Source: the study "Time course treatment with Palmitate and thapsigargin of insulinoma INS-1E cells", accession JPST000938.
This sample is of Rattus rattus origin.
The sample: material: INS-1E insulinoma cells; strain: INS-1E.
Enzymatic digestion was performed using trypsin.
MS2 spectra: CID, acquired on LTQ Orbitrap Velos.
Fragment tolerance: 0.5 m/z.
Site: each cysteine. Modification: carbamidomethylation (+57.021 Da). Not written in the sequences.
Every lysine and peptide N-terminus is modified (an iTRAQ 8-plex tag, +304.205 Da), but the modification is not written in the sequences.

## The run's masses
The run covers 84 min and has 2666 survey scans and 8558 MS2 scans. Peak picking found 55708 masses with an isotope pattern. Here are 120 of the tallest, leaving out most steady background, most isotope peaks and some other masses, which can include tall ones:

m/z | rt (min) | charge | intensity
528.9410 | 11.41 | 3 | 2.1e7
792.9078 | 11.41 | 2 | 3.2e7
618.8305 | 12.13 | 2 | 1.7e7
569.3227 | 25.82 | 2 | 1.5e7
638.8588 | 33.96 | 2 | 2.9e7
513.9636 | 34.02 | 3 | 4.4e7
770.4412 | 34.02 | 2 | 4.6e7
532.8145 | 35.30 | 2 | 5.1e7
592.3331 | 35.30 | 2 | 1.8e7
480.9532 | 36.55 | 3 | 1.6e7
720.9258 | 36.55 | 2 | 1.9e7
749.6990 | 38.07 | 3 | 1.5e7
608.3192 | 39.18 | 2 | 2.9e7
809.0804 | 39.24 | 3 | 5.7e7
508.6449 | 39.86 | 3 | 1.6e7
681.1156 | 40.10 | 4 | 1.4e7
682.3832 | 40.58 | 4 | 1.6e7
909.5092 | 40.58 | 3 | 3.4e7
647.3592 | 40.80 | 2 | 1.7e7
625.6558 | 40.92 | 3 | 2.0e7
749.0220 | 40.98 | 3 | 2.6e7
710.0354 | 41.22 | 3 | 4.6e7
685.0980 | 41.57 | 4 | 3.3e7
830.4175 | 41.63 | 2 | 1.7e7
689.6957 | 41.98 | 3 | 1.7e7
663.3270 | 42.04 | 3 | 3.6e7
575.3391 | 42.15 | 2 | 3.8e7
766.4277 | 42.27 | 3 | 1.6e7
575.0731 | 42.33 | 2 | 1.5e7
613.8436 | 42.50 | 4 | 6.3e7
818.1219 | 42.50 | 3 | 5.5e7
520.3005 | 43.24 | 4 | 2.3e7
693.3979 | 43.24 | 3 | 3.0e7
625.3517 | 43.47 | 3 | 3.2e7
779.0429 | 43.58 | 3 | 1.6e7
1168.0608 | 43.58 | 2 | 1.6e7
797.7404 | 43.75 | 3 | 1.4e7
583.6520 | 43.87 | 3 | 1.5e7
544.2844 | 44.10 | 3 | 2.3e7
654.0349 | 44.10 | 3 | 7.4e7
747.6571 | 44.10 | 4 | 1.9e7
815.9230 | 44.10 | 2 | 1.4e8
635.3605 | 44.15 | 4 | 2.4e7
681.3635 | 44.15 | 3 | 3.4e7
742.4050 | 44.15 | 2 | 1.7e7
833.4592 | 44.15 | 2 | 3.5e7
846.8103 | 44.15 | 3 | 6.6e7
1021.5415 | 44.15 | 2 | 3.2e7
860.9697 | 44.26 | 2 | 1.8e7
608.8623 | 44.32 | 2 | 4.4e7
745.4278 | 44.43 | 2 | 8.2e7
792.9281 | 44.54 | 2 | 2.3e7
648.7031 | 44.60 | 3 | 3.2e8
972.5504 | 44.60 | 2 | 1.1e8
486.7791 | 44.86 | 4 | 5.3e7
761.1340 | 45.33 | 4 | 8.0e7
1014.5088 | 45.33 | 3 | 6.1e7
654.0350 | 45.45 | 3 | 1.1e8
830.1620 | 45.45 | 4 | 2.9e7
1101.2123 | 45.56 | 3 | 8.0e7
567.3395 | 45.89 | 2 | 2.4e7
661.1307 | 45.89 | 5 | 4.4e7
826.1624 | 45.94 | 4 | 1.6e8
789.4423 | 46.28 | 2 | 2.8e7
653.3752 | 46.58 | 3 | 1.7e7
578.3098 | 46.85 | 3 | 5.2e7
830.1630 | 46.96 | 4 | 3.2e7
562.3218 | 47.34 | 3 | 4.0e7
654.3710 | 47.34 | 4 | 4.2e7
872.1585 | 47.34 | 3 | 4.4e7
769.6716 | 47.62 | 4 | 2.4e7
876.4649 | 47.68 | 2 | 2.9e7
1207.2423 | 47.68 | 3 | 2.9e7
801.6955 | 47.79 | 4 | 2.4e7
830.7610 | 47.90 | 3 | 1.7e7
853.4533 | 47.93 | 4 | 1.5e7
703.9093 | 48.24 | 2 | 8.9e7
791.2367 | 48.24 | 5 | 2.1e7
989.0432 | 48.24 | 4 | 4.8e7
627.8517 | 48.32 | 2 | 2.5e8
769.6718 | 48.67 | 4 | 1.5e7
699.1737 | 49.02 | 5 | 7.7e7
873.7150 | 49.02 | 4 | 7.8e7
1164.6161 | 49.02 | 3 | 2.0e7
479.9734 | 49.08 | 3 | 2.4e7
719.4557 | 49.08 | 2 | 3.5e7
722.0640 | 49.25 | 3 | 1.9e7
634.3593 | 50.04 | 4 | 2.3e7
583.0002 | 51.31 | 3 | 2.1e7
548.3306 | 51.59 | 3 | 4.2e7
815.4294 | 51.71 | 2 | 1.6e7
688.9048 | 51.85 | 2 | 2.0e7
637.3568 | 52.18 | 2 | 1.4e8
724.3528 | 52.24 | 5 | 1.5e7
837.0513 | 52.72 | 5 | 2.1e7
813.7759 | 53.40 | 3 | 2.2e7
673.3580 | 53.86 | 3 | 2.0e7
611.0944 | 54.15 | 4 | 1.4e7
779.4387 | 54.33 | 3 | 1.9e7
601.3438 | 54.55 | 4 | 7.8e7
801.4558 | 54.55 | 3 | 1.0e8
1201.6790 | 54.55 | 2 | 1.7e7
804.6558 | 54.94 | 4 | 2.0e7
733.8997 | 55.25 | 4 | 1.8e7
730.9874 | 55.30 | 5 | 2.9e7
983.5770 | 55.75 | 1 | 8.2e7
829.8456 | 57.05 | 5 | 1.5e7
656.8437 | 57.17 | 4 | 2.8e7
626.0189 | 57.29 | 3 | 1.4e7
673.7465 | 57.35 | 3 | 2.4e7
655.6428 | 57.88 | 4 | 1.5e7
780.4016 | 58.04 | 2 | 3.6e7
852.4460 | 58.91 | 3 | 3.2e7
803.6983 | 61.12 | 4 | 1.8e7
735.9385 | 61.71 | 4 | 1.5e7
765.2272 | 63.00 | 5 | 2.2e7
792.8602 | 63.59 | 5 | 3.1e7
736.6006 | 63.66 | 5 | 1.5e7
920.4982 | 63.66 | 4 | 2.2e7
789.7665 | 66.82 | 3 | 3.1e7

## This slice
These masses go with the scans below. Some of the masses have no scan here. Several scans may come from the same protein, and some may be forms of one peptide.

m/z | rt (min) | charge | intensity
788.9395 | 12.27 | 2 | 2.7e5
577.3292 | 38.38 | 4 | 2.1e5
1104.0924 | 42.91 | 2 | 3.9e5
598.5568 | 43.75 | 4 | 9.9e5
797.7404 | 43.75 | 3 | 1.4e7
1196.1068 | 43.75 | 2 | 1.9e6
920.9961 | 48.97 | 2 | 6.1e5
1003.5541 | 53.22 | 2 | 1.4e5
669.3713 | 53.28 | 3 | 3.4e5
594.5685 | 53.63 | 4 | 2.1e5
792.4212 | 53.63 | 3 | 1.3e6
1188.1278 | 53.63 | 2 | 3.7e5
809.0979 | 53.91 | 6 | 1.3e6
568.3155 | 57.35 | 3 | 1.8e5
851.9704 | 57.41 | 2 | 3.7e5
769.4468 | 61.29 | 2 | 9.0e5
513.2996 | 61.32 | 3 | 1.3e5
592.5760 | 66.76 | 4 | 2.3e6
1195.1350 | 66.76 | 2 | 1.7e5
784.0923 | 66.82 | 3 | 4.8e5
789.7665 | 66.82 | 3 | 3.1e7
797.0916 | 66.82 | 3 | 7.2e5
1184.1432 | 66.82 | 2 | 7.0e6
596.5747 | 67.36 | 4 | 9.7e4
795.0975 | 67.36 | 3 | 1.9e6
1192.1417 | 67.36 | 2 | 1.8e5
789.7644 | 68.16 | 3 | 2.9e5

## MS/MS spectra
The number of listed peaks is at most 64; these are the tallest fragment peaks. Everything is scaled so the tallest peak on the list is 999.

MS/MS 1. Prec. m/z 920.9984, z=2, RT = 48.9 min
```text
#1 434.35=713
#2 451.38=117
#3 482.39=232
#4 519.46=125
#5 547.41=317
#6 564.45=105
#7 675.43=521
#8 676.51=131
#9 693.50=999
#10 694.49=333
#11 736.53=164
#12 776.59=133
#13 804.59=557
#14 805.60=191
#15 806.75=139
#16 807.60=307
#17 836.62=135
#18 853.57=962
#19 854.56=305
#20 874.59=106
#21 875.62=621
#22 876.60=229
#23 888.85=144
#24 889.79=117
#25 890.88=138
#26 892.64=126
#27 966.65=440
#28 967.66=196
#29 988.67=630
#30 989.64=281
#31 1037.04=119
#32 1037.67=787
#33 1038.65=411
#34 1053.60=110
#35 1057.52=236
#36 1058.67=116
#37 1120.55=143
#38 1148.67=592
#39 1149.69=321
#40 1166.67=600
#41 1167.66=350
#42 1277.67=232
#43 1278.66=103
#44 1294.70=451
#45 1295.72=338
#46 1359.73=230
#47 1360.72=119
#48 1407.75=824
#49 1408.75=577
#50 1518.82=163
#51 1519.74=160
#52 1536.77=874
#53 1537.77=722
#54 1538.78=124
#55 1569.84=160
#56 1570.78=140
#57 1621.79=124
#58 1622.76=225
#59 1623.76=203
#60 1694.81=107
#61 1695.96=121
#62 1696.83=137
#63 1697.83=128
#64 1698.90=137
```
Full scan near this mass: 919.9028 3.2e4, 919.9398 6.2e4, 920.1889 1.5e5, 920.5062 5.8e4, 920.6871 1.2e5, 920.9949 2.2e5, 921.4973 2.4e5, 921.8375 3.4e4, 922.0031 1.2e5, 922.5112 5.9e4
Possible identities:
1. ELQEALCPNPLPR	confident, 99%
Fragment annotation: 434.35 b1, 482.39 y4, 519.46 a2, 547.41 b2, 675.43 b3, 693.50 y6, 694.49 y6 iso1, 776.59 a4, 804.59 b4, 805.60 b4 iso1, 853.57 y7, 854.56 y7 iso1, 875.62 b5, 876.60 b5 iso1, 966.65 y8, 967.66 y8 iso1, 988.67 b6, 989.64 b6 iso1, 1037.67 y9, 1038.65 y9 iso1, 1148.67 b7, 1149.69 b7 iso1, 1166.67 y10, 1167.66 y10 iso1, 1277.67 y11-NH3, 1278.66 y11-NH3 iso1, 1294.70 y11, 1295.72 y11 iso1, 1359.73 b9, 1360.72 b9 iso1, 1407.75 y12, 1408.75 y12 iso1, 1569.84 b11, 1570.78 b11 iso1

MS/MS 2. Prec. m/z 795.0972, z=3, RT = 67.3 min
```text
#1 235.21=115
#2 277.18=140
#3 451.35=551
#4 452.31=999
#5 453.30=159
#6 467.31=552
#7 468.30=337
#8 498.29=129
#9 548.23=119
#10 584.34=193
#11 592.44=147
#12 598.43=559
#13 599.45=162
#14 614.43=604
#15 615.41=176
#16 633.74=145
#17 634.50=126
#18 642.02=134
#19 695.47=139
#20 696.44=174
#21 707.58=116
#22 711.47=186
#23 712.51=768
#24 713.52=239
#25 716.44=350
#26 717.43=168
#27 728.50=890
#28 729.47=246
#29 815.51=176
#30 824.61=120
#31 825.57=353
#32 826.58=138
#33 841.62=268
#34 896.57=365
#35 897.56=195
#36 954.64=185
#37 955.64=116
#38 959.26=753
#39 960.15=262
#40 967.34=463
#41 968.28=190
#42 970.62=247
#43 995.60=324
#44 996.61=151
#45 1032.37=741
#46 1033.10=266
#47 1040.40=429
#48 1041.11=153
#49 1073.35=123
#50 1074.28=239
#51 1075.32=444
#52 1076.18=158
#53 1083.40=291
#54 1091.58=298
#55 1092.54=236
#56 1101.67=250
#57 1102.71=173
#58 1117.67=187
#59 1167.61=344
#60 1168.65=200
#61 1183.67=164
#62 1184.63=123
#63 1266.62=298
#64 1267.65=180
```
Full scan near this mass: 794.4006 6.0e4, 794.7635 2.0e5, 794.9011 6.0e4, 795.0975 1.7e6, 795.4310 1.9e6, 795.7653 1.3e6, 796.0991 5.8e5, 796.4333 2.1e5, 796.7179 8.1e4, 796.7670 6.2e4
Possible identities:
1. M(+31.99)PFSLVGDVFELNFK	probable, 85%
2. something unlisted	unlikely, 15%
Fragment annotation: 451.35 y1, 598.43 y2, 599.45 y2 iso1, 642.02 b9++, 695.47 y3-NH3, 712.51 y3, 713.52 y3 iso1, 825.57 y4, 826.58 y4 iso1, 954.64 y5, 955.64 y5 iso1, 967.34 b14++, 1101.67 y6, 1102.71 y6 iso1, 1183.67 b8, 1184.63 b8 iso1

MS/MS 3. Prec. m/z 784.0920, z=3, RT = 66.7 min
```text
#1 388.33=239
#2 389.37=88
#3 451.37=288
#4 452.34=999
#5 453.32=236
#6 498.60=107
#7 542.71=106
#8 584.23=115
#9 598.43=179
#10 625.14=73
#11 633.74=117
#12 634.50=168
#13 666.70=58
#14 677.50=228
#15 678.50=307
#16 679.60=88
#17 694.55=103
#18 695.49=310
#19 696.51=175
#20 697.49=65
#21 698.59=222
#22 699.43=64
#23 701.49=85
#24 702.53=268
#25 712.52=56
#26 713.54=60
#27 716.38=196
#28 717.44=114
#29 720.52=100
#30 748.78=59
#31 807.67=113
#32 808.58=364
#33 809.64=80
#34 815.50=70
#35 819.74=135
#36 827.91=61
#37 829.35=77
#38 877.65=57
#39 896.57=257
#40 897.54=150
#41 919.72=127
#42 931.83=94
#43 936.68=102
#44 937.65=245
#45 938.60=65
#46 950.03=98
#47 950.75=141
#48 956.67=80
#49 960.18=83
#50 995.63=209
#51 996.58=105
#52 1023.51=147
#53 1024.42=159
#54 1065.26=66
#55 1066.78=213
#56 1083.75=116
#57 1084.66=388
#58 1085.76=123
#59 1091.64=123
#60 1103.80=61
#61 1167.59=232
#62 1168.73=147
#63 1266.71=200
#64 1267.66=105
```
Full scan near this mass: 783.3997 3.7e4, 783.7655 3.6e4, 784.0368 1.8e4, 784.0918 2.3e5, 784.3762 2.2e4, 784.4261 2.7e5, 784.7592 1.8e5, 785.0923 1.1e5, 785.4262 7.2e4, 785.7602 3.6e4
Compared with scan 2, this peptide measures about 33.02 Da lighter. Shared peaks include that scan's y1 and y2. Moved by the same mass, divided by the ion's charge: scan 2's b14++ to 950.75.
Possible identities:
1. M(+15.99)PFSLVGDVFELN(-17.03)FK	likely, 65%
2. something unlisted	unlikely, 35%
Fragment annotation: 451.37 y1, 452.34 b1, 453.32 b1 iso1, 598.43 y2, 625.14 b9-H2O++, 677.50 y3-H2O, 678.50 y9++, 695.49 y3, 698.59 b10-H2O++, 808.58 y4, 809.64 y4 iso1, 827.91 y12++, 896.57 b5, 897.54 b5 iso1, 937.65 y5, 938.60 y5 iso1, 950.03 y14++, 950.75 b14++, 995.63 b6, 996.58 b6 iso1, 1084.66 y6, 1085.76 y6 iso1, 1167.59 b8, 1168.73 b8 iso1, 1266.71 b9, 1267.66 b9 iso1

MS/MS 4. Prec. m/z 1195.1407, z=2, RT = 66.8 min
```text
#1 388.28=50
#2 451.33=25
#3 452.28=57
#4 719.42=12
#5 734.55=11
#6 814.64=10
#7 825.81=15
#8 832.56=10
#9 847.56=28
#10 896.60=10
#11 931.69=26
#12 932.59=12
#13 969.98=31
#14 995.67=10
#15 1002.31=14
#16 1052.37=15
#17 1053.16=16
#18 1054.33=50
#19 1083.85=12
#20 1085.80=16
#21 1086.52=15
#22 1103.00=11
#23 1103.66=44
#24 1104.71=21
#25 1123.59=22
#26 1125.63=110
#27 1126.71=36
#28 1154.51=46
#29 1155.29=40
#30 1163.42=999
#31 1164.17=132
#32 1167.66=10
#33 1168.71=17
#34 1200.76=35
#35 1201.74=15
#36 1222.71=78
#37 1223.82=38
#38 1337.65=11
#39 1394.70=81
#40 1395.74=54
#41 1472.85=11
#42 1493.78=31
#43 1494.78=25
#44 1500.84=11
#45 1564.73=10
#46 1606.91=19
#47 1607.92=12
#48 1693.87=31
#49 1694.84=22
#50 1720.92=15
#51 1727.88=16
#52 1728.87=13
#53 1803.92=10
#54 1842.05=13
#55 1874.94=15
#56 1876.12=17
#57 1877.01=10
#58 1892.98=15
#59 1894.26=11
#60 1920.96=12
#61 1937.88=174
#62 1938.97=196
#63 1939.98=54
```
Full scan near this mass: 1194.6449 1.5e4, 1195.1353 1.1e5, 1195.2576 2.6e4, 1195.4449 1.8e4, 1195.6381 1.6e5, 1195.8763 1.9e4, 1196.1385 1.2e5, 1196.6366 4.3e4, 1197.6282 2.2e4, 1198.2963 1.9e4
Possible identities: unidentified

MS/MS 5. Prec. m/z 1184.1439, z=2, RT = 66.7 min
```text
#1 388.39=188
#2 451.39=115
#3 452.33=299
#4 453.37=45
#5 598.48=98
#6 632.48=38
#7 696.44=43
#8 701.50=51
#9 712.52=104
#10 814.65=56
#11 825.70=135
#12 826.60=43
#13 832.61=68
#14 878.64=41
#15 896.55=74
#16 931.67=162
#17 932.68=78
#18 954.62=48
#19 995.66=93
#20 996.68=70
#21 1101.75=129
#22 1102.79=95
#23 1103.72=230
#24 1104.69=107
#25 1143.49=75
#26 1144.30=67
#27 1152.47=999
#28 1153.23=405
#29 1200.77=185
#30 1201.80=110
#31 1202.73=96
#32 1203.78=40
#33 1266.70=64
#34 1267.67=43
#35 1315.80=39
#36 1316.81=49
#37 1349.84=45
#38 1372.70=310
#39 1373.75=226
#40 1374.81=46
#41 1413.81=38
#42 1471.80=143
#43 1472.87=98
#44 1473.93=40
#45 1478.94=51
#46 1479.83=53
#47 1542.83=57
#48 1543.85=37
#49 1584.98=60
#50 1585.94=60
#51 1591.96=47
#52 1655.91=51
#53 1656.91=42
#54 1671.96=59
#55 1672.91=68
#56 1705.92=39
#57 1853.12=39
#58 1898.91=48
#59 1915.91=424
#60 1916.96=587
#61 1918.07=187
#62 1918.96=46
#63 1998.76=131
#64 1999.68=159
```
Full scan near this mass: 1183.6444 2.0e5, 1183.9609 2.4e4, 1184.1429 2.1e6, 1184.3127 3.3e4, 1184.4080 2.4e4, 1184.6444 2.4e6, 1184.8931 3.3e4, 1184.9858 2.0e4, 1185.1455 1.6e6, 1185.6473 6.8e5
Against scan 2, this peptide measures about 16.00 Da lighter. Shared peaks include scan 2's y1, y2, y3, y4, y5 and y6.
Possible identities:
1. M(+15.99)PFSLVGDVFELNFK	confident, 99%
Fragment annotation: 451.39 y1, 452.33 b1, 453.37 b1 iso1, 598.48 y2, 696.44 b3, 712.52 y3, 825.70 y4, 826.60 y4 iso1, 878.64 b5-H2O, 896.55 b5, 954.62 y5, 995.66 b6, 996.68 b6 iso1, 1101.75 y6, 1102.79 y6 iso1, 1200.77 y7, 1201.80 y7 iso1, 1266.70 b9, 1267.67 b9 iso1, 1315.80 y8, 1372.70 y9, 1373.75 y9 iso1, 1413.81 b10, 1471.80 y10, 1472.87 y10 iso1, 1542.83 b11, 1543.85 b11 iso1, 1584.98 y11, 1585.94 y11 iso1, 1655.91 b12, 1656.91 b12 iso1, 1671.96 y12, 1672.91 y12 iso1, 1915.91 y14, 1916.96 b14, 1918.07 b14 iso1

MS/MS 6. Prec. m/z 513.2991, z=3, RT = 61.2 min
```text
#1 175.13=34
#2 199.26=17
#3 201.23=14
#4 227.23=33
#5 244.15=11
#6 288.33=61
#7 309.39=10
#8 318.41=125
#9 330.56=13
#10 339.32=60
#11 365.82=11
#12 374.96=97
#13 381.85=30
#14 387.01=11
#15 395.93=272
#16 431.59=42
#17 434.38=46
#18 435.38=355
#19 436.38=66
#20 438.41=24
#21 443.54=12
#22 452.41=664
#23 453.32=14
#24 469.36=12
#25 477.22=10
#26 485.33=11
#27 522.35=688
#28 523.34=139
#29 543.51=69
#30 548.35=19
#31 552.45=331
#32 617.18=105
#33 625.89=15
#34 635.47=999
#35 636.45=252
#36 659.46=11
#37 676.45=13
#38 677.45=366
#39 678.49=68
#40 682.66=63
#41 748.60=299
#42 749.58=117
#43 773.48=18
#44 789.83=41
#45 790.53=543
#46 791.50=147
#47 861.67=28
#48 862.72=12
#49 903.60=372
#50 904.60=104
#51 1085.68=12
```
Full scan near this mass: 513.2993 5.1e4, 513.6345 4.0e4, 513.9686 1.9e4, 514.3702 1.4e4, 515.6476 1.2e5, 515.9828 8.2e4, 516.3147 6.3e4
Possible identities:
1. ENELIISFLR	confident, 99%
Fragment annotation: 175.13 y1, 288.33 y2, 318.41 y5++, 339.32 b3++, 374.96 y6++, 395.93 b4++, 431.59 y7++, 434.38 b1, 435.38 y3, 436.38 y3 iso1, 452.41 b5++, 522.35 y4, 523.34 y4 iso1, 543.51 b7-H2O++, 548.35 b2, 552.45 b7++, 617.18 b8-H2O++, 635.47 y5, 636.45 y5 iso1, 677.45 b3, 678.49 b3 iso1, 682.66 b9++, 748.60 y6, 749.58 y6 iso1, 790.53 b4, 791.50 b4 iso1, 861.67 y7, 862.72 y7 iso1, 903.60 b5, 904.60 b5 iso1

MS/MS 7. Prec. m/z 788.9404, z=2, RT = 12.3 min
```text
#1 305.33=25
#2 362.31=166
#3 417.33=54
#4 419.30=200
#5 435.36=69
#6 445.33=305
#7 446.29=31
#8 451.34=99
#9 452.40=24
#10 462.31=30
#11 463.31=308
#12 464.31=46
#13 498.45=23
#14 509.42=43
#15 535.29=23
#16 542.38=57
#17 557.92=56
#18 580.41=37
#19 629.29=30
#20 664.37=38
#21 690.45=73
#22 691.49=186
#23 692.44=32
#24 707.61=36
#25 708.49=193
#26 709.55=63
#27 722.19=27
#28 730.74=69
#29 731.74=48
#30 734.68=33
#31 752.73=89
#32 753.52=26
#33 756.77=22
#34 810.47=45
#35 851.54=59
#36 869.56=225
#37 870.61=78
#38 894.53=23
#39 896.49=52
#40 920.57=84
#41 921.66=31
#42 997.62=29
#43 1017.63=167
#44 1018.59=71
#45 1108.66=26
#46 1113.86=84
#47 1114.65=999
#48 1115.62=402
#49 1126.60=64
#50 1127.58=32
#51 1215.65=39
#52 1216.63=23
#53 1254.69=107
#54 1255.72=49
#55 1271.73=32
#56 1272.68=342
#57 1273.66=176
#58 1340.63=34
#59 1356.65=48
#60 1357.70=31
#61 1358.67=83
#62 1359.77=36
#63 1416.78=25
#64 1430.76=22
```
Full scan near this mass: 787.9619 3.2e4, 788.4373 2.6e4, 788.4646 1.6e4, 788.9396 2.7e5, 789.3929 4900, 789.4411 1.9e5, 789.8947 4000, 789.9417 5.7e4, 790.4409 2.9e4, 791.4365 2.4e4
Possible identities:
1. GTPPPDQEK	probable, 95%
Fragment annotation: 362.31 b1, 435.36 a2, 445.33 b2-H2O, 451.34 y1, 452.40 y1 iso1, 463.31 b2, 464.31 b2 iso1, 509.42 y6++, 542.38 b3-H2O, 557.92 y7++, 580.41 y2, 690.45 y3-H2O, 691.49 y3-NH3, 692.44 y3-NH3 iso1, 708.49 y3, 709.55 y3 iso1, 851.54 b6-H2O, 869.56 b6, 870.61 b6 iso1, 920.57 y5, 921.66 y5 iso1, 997.62 b7, 1017.63 y6, 1018.59 y6 iso1, 1108.66 b8-H2O, 1114.65 y7, 1115.62 y7 iso1, 1126.60 b8, 1127.58 b8 iso1, 1215.65 y8, 1216.63 y8 iso1

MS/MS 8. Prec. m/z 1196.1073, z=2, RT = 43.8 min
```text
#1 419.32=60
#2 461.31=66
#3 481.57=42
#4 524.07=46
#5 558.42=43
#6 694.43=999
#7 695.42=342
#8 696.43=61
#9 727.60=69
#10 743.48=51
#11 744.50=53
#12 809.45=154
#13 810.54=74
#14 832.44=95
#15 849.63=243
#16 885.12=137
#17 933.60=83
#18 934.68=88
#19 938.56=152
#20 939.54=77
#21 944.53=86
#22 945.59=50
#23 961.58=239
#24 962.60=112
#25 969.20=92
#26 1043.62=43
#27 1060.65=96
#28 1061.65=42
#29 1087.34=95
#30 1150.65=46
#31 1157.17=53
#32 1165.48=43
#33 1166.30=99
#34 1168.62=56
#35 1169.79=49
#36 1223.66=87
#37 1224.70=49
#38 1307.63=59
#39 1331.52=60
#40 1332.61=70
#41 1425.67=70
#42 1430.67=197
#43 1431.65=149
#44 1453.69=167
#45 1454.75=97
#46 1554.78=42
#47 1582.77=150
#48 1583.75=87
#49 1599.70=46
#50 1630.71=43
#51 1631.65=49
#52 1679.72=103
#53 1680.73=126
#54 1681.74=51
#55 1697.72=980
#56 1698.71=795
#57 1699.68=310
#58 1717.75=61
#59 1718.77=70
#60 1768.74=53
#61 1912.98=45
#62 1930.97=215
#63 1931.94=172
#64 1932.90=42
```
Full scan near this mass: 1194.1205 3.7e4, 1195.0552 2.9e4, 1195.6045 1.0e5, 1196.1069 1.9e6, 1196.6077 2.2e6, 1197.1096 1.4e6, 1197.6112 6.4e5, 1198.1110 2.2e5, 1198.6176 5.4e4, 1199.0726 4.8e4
Possible identities:
1. RGGVSAEVYTEEDAVSYVR	confident, 99%
Fragment annotation: 419.32 y3-H2O, 461.31 b1, 558.42 b3-NH3, 694.43 y6, 695.42 y6 iso1, 727.60 b11++, 743.48 b5-H2O, 744.50 b5-NH3, 809.45 y7, 810.54 y7 iso1, 832.44 b6, 849.63 b13++, 885.12 b14++, 933.60 a7, 934.68 b15++, 938.56 y8, 939.54 y8 iso1, 944.53 b7-NH3, 945.59 b7-NH3 iso1, 961.58 b7, 962.60 b7 iso1, 969.20 b16-H2O++, 1043.62 b8-NH3, 1060.65 b8, 1061.65 b8 iso1, 1150.65 y10-H2O, 1168.62 y10, 1169.79 y10 iso1, 1223.66 b9, 1224.70 b9 iso1, 1307.63 b10-NH3, 1331.52 y11, 1430.67 y12, 1431.65 y12 iso1, 1453.69 b11, 1454.75 b11 iso1, 1554.78 a12, 1582.77 b12, 1583.75 b12 iso1, 1630.71 y14, 1631.65 y14 iso1, 1679.72 b13-H2O, 1697.72 b13, 1698.71 b13 iso1, 1717.75 y15, 1718.77 y15 iso1, 1912.98 y18-H2O, 1930.97 y18, 1931.94 y18 iso1

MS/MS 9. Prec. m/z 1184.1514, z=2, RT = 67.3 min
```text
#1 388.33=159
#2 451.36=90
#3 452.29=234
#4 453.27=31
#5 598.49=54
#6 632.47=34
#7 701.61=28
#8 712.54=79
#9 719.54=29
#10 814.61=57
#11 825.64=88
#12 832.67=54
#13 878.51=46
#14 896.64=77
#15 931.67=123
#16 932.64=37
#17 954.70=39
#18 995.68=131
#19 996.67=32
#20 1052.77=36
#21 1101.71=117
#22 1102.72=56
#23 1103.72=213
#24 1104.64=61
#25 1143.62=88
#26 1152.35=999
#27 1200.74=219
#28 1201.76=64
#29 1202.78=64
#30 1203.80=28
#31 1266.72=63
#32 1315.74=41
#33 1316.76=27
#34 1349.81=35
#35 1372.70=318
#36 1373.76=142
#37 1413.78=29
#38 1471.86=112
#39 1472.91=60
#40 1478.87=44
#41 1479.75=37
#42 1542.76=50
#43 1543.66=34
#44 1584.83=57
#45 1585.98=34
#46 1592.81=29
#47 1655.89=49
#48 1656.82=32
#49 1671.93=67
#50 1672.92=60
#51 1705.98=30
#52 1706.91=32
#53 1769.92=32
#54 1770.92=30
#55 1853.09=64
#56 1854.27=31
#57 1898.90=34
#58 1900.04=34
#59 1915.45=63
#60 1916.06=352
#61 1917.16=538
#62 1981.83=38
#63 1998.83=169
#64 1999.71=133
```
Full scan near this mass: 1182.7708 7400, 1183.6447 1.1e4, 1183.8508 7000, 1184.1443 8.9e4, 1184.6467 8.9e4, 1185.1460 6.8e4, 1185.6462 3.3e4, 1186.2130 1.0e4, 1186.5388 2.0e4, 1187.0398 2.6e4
Same precursor as scan 5. The peaks in common include that scan's y6, y7, y8, y9, y10, y11, y12 and y14.
Possible identities:
1. M(+15.99)PFSLVGDVFELNFK	probable, 90%
Fragment annotation: 451.36 y1, 452.29 b1, 453.27 b1 iso1, 598.49 y2, 712.54 y3, 825.64 y4, 878.51 b5-H2O, 896.64 b5, 954.70 y5, 995.68 b6, 996.67 b6 iso1, 1052.77 b7, 1101.71 y6, 1102.72 y6 iso1, 1200.74 y7, 1201.76 y7 iso1, 1266.72 b9, 1315.74 y8, 1316.76 y8 iso1, 1372.70 y9, 1373.76 y9 iso1, 1413.78 b10, 1471.86 y10, 1472.91 y10 iso1, 1542.76 b11, 1543.66 b11 iso1, 1584.83 y11, 1585.98 y11 iso1, 1655.89 b12, 1656.82 b12 iso1, 1671.93 y12, 1672.92 y12 iso1, 1769.92 b13, 1770.92 b13 iso1, 1916.06 y14, 1917.16 b14

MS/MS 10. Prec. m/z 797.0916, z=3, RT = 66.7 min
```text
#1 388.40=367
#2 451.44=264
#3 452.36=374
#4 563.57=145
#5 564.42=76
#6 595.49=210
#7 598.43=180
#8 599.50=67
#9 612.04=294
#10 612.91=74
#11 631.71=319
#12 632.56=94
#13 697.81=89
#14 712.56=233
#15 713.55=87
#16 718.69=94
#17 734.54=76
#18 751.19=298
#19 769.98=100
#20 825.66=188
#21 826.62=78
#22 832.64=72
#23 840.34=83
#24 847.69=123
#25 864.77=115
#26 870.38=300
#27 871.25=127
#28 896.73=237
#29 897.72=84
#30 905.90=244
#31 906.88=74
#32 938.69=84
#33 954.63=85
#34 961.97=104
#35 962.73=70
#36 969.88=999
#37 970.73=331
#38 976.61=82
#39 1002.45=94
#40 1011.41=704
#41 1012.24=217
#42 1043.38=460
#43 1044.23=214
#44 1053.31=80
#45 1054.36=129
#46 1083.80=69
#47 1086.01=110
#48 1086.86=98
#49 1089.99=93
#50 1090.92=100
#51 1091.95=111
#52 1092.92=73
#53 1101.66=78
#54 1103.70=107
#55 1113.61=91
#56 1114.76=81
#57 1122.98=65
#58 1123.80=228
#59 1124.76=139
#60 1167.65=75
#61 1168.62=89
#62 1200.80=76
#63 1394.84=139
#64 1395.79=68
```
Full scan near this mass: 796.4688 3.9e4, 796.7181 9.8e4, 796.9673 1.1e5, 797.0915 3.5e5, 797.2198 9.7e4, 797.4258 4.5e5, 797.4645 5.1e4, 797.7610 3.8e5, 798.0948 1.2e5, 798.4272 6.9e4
Compared with scan 9, this peptide measures about 21.96 Da heavier. The peaks in common include that scan's b1, y1, y2, y3 and y4. Moved by the same mass: that scan's y5 to 976.61, y6 to 1123.80, y9 to 1394.84.
Possible identities:
1. M(+15.99)PFSLVGDVFELNFK and a sodium ion in place of a proton (+21.982 Da), position not fixed by the fragments	likely, 70%
2. MP(+15.99)FSLVGDVFELNFK and a sodium ion in place of a proton (+21.982 Da), position not fixed by the fragments	unlikely, 20%
Fragment annotation for the first candidate: 451.44 y1, 452.36 b1, 598.43 y2, 599.50 y2 iso1, 612.04 y7++, 712.56 y3, 713.55 y3 iso1, 825.66 y4, 826.62 y4 iso1, 847.69 y12++, 896.73 b13++ or b5, 969.88 y14++, 976.61 y5, 1123.80 y6, 1124.76 y6 iso1, 1167.65 b8, 1394.84 y9, 1395.79 y9 iso1

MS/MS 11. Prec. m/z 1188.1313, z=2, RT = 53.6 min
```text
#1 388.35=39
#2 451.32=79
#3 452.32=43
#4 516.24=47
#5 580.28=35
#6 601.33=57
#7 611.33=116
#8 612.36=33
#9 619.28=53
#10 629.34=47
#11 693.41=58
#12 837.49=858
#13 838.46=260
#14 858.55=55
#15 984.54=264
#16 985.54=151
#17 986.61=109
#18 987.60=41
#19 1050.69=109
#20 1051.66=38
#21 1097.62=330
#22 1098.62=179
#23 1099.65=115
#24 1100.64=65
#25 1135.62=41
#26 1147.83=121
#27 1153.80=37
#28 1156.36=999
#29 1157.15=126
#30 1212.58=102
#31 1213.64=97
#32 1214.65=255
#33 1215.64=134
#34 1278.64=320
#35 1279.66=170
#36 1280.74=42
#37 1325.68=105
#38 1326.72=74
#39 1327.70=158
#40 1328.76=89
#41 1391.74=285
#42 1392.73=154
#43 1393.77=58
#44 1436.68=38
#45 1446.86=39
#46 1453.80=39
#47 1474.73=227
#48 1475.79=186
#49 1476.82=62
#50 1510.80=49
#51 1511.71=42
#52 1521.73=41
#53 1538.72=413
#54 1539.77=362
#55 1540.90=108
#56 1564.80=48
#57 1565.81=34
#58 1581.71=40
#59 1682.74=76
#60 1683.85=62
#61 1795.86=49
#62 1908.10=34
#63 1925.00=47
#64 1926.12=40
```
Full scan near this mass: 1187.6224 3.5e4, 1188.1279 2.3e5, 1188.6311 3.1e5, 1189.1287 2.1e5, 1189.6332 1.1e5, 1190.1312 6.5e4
Possible identities:
1. M(+15.99)QLTQQLDLFPECK	confident, 99%
Fragment annotation: 451.32 y1, 580.28 b2, 611.33 y2, 612.36 y2 iso1, 693.41 b3, 837.49 y4, 838.46 y4 iso1, 984.54 y5, 985.54 y5 iso1, 1050.69 b6, 1051.66 b6 iso1, 1097.62 y6, 1098.62 y6 iso1, 1135.62 a7, 1212.58 y7, 1213.64 y7 iso1, 1278.64 b8, 1279.66 b8 iso1, 1325.68 y8, 1326.72 y8 iso1, 1391.74 b9, 1392.73 b9 iso1, 1436.68 y9-NH3, 1453.80 y9, 1510.80 a10, 1521.73 b10-NH3, 1538.72 b10, 1539.77 b10 iso1, 1564.80 y10-NH3, 1565.81 y10-NH3 iso1, 1581.71 y10, 1682.74 y11, 1683.85 y11 iso1, 1795.86 y12, 1925.00 b13, 1926.12 b13 iso1

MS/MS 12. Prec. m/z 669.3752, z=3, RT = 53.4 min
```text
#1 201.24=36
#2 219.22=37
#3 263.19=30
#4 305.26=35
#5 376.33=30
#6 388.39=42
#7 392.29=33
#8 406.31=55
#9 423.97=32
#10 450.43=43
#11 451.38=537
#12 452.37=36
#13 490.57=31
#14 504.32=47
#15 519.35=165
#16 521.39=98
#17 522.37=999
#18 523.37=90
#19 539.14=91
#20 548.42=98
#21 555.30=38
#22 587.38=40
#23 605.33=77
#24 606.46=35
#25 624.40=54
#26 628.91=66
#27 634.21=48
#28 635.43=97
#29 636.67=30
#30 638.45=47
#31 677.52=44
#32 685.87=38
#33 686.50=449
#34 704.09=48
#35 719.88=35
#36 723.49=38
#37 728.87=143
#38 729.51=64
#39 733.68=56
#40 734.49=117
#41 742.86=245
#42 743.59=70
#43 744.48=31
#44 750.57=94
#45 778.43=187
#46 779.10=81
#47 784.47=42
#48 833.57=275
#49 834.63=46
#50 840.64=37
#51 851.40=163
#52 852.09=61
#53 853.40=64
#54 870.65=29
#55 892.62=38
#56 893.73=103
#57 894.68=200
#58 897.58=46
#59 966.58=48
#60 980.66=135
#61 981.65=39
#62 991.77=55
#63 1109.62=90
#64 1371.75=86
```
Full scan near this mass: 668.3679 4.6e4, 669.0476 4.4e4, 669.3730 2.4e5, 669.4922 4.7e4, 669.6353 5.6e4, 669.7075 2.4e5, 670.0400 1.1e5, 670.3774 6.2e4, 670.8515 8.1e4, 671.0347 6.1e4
Possible identities:
1. TISQVFEM(+15.99)DIAK	confident, 99%
Fragment annotation: 406.31 b1, 451.38 y1, 452.37 y1 iso1, 519.35 b2, 522.37 y2, 523.37 y2 iso1, 555.30 b7++, 587.38 y7++, 606.46 b3, 635.43 y3, 677.52 b9-H2O++, 686.50 b9++, 734.49 b4, 742.86 b10++, 750.57 y4, 778.43 b11++, 833.57 b5, 834.63 b5 iso1, 897.58 y5, 980.66 b6, 981.65 b6 iso1, 1109.62 b7, 1371.75 b9

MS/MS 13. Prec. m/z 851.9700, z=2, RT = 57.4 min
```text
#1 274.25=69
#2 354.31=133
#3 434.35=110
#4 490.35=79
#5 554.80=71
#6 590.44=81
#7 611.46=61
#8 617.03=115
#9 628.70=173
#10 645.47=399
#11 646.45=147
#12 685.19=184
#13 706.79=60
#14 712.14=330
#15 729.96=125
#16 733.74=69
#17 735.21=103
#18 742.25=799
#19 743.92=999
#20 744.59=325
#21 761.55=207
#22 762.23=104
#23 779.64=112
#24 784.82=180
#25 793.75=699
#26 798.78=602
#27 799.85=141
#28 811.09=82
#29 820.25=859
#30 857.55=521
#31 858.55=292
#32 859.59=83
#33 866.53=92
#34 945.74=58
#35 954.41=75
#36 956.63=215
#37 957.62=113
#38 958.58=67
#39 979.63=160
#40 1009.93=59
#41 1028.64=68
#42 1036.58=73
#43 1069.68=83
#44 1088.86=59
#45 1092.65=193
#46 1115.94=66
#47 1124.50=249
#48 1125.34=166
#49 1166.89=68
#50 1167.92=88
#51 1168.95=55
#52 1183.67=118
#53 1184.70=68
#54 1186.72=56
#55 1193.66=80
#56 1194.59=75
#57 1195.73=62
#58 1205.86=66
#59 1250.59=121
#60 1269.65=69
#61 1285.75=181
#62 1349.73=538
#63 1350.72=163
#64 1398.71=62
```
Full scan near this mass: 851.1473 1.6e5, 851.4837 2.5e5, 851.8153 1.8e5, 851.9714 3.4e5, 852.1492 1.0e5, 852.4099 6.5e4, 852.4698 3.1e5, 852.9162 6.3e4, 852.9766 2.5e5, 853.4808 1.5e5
Possible identities:
1. EGVM(+15.99)ELLTGVHVV	confident, 99%
Fragment annotation: 354.31 y3, 434.35 b1, 590.44 b3, 611.46 y6, 743.92 b11++, 793.75 b12++, 866.53 b5, 979.63 b6, 1092.65 b7, 1193.66 b8, 1250.59 b9, 1269.65 y12, 1349.73 b10, 1350.72 b10 iso1

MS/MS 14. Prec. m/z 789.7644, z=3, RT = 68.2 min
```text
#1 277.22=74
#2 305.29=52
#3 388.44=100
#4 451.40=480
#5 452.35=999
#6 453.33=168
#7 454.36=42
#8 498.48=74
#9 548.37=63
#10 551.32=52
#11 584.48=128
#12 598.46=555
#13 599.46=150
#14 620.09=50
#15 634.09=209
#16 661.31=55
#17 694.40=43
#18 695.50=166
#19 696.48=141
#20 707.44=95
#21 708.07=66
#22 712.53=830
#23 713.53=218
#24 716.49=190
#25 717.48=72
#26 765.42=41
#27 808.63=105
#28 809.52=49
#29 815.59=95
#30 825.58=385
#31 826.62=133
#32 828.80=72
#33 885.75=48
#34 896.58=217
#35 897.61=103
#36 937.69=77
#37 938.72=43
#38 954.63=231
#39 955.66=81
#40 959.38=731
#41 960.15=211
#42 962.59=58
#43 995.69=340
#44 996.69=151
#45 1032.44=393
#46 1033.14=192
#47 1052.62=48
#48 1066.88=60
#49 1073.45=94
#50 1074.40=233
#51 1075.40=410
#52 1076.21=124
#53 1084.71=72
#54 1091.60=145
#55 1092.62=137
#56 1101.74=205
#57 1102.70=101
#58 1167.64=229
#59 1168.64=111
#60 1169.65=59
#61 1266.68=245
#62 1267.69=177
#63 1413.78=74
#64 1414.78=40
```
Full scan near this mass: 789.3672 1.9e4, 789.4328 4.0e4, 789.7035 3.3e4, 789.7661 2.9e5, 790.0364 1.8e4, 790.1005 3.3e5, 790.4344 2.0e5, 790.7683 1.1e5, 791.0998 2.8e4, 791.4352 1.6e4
The same neutral mass as scan 5, at another charge. Shared peaks include scan 5's b9, b10, y1, y2, y3, y4, y5 and y6.
Possible identities:
1. M(+15.99)PFSLVGDVFELNFK	confident, 99%
Fragment annotation: 451.40 y1, 452.35 b1, 453.33 b1 iso1, 551.32 y6++, 584.48 b8++, 598.46 y2, 599.46 y2 iso1, 634.09 b9++, 695.50 y3-NH3, 707.44 b10++, 712.53 y3, 713.53 y3 iso1, 765.42 b4-H2O, 808.63 y4-NH3, 809.52 y4-NH3 iso1, 825.58 y4, 826.62 y4 iso1, 828.80 b12++, 885.75 b13++, 896.58 b5, 897.61 b5 iso1, 937.69 y5-NH3, 938.72 y5-NH3 iso1, 954.63 y5, 955.66 y5 iso1, 959.38 b14++, 995.69 b6, 996.69 b6 iso1, 1052.62 b7, 1084.71 y6-NH3, 1101.74 y6, 1102.70 y6 iso1, 1167.64 b8, 1168.64 b8 iso1, 1266.68 b9, 1267.69 b9 iso1, 1413.78 b10, 1414.78 b10 iso1

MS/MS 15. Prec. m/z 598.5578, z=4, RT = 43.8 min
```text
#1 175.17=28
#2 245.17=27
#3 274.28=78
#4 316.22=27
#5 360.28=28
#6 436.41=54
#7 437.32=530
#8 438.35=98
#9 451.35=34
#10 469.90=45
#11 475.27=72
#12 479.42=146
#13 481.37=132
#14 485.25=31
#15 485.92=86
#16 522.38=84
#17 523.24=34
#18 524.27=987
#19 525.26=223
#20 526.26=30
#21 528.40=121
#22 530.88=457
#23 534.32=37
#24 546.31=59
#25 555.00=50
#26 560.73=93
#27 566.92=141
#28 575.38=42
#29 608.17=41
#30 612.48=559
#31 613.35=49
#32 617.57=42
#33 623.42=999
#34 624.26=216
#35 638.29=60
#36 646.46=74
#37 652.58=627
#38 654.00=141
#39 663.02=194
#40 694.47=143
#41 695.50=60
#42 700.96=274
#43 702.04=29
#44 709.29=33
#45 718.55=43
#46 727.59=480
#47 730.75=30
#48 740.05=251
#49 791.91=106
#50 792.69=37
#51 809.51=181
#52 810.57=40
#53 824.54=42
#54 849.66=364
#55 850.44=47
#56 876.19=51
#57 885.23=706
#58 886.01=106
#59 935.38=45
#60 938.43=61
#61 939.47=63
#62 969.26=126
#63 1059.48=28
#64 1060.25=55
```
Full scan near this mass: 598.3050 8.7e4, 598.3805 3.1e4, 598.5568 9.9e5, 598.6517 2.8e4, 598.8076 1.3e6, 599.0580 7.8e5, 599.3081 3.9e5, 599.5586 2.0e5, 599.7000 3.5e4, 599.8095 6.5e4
The same neutral mass as scan 8, at another charge and at about the same time. Shared peaks include scan 8's b11++, b13++, b14++, y6, y7 and y8.
Possible identities:
1. RGGVSAEVYTEEDAVSYVR	confident, 99%
Fragment annotation: 175.17 y1, 274.28 y2, 437.32 y3, 438.35 y3 iso1, 469.90 y8++, 481.37 b7++, 524.27 y4, 525.26 y4 iso1, 530.88 b8++, 534.32 y9++, 575.38 b3, 612.48 b9++, 623.42 y5, 624.26 y5 iso1, 646.46 a4, 654.00 b10-H2O++, 663.02 b10++, 694.47 y6, 695.50 y6 iso1, 727.59 b11++, 791.91 b12++, 809.51 y7, 810.57 y7 iso1, 849.66 b13++, 885.23 b14++, 938.43 y8, 969.26 b16-H2O++, 1059.48 b17++

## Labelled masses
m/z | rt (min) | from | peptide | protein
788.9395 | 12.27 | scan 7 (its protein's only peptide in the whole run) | GTPPPDQEK | Lactb (rests on one peptide)
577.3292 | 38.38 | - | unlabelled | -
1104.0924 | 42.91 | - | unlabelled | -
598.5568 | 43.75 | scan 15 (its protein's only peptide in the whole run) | RGGVSAEVYTEEDAVSYVR | Prkar1b (rests on one peptide)
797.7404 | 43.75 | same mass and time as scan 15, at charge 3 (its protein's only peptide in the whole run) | RGGVSAEVYTEEDAVSYVR | Prkar1b (rests on one peptide)
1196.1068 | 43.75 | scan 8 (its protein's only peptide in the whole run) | RGGVSAEVYTEEDAVSYVR | Prkar1b (rests on one peptide)
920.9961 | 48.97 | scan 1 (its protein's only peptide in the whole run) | ELQEALCPNPLPR | Hap1 (rests on one peptide)
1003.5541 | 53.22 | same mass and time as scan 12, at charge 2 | TISQVFEM(+15.99)DIAK | Tbc1d1
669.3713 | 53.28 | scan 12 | TISQVFEM(+15.99)DIAK | Tbc1d1
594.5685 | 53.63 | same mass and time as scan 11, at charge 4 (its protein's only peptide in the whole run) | M(+15.99)QLTQQLDLFPECK | Tprkb (rests on one peptide)
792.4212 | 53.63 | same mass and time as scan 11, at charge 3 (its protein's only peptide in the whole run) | M(+15.99)QLTQQLDLFPECK | Tprkb (rests on one peptide)
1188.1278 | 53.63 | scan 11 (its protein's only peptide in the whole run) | M(+15.99)QLTQQLDLFPECK | Tprkb (rests on one peptide)
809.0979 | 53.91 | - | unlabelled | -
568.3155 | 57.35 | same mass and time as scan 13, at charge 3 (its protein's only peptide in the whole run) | EGVM(+15.99)ELLTGVHVV | Pars2 (rests on one peptide)
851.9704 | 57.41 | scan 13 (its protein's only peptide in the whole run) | EGVM(+15.99)ELLTGVHVV | Pars2 (rests on one peptide)
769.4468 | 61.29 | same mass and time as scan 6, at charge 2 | ENELIISFLR | Tbc1d1
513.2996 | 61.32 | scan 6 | ENELIISFLR | Tbc1d1
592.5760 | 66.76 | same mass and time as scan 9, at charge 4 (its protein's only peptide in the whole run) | M(+15.99)PFSLVGDVFELNFK | Rpn2 (rests on one peptide)
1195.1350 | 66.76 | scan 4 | unlabelled | -
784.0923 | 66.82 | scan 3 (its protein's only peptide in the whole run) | M(+15.99)PFSLVGDVFELN(-17.03)FK (uncertain) | Rpn2, if the peptide is right (rests on one peptide)
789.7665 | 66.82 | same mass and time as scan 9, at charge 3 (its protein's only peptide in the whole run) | M(+15.99)PFSLVGDVFELNFK | Rpn2 (rests on one peptide)
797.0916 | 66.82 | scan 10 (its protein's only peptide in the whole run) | M(+15.99)PFSLVGDVFELNFK + a sodium ion in place of a proton (+21.982 Da) (site open) (site uncertain) | Rpn2 (rests on one peptide)
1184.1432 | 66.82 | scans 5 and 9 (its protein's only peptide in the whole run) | M(+15.99)PFSLVGDVFELNFK | Rpn2 (rests on one peptide)
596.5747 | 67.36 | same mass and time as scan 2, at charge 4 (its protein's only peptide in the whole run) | M(+31.99)PFSLVGDVFELNFK | Rpn2 (rests on one peptide)
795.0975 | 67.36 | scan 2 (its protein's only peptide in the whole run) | M(+31.99)PFSLVGDVFELNFK | Rpn2 (rests on one peptide)
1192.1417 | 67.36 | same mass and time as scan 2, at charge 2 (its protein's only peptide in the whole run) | M(+31.99)PFSLVGDVFELNFK | Rpn2 (rests on one peptide)
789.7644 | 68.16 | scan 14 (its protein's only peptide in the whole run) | M(+15.99)PFSLVGDVFELNFK | Rpn2 (rests on one peptide)

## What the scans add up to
- Scans 6 and 12: 2 peptides of TBC1 domain family member 1 (Tbc1d1, A0A8I5ZMX5, Rattus norvegicus). These scans cover residues 438-447 and 1130-1141 of its 1257 residues.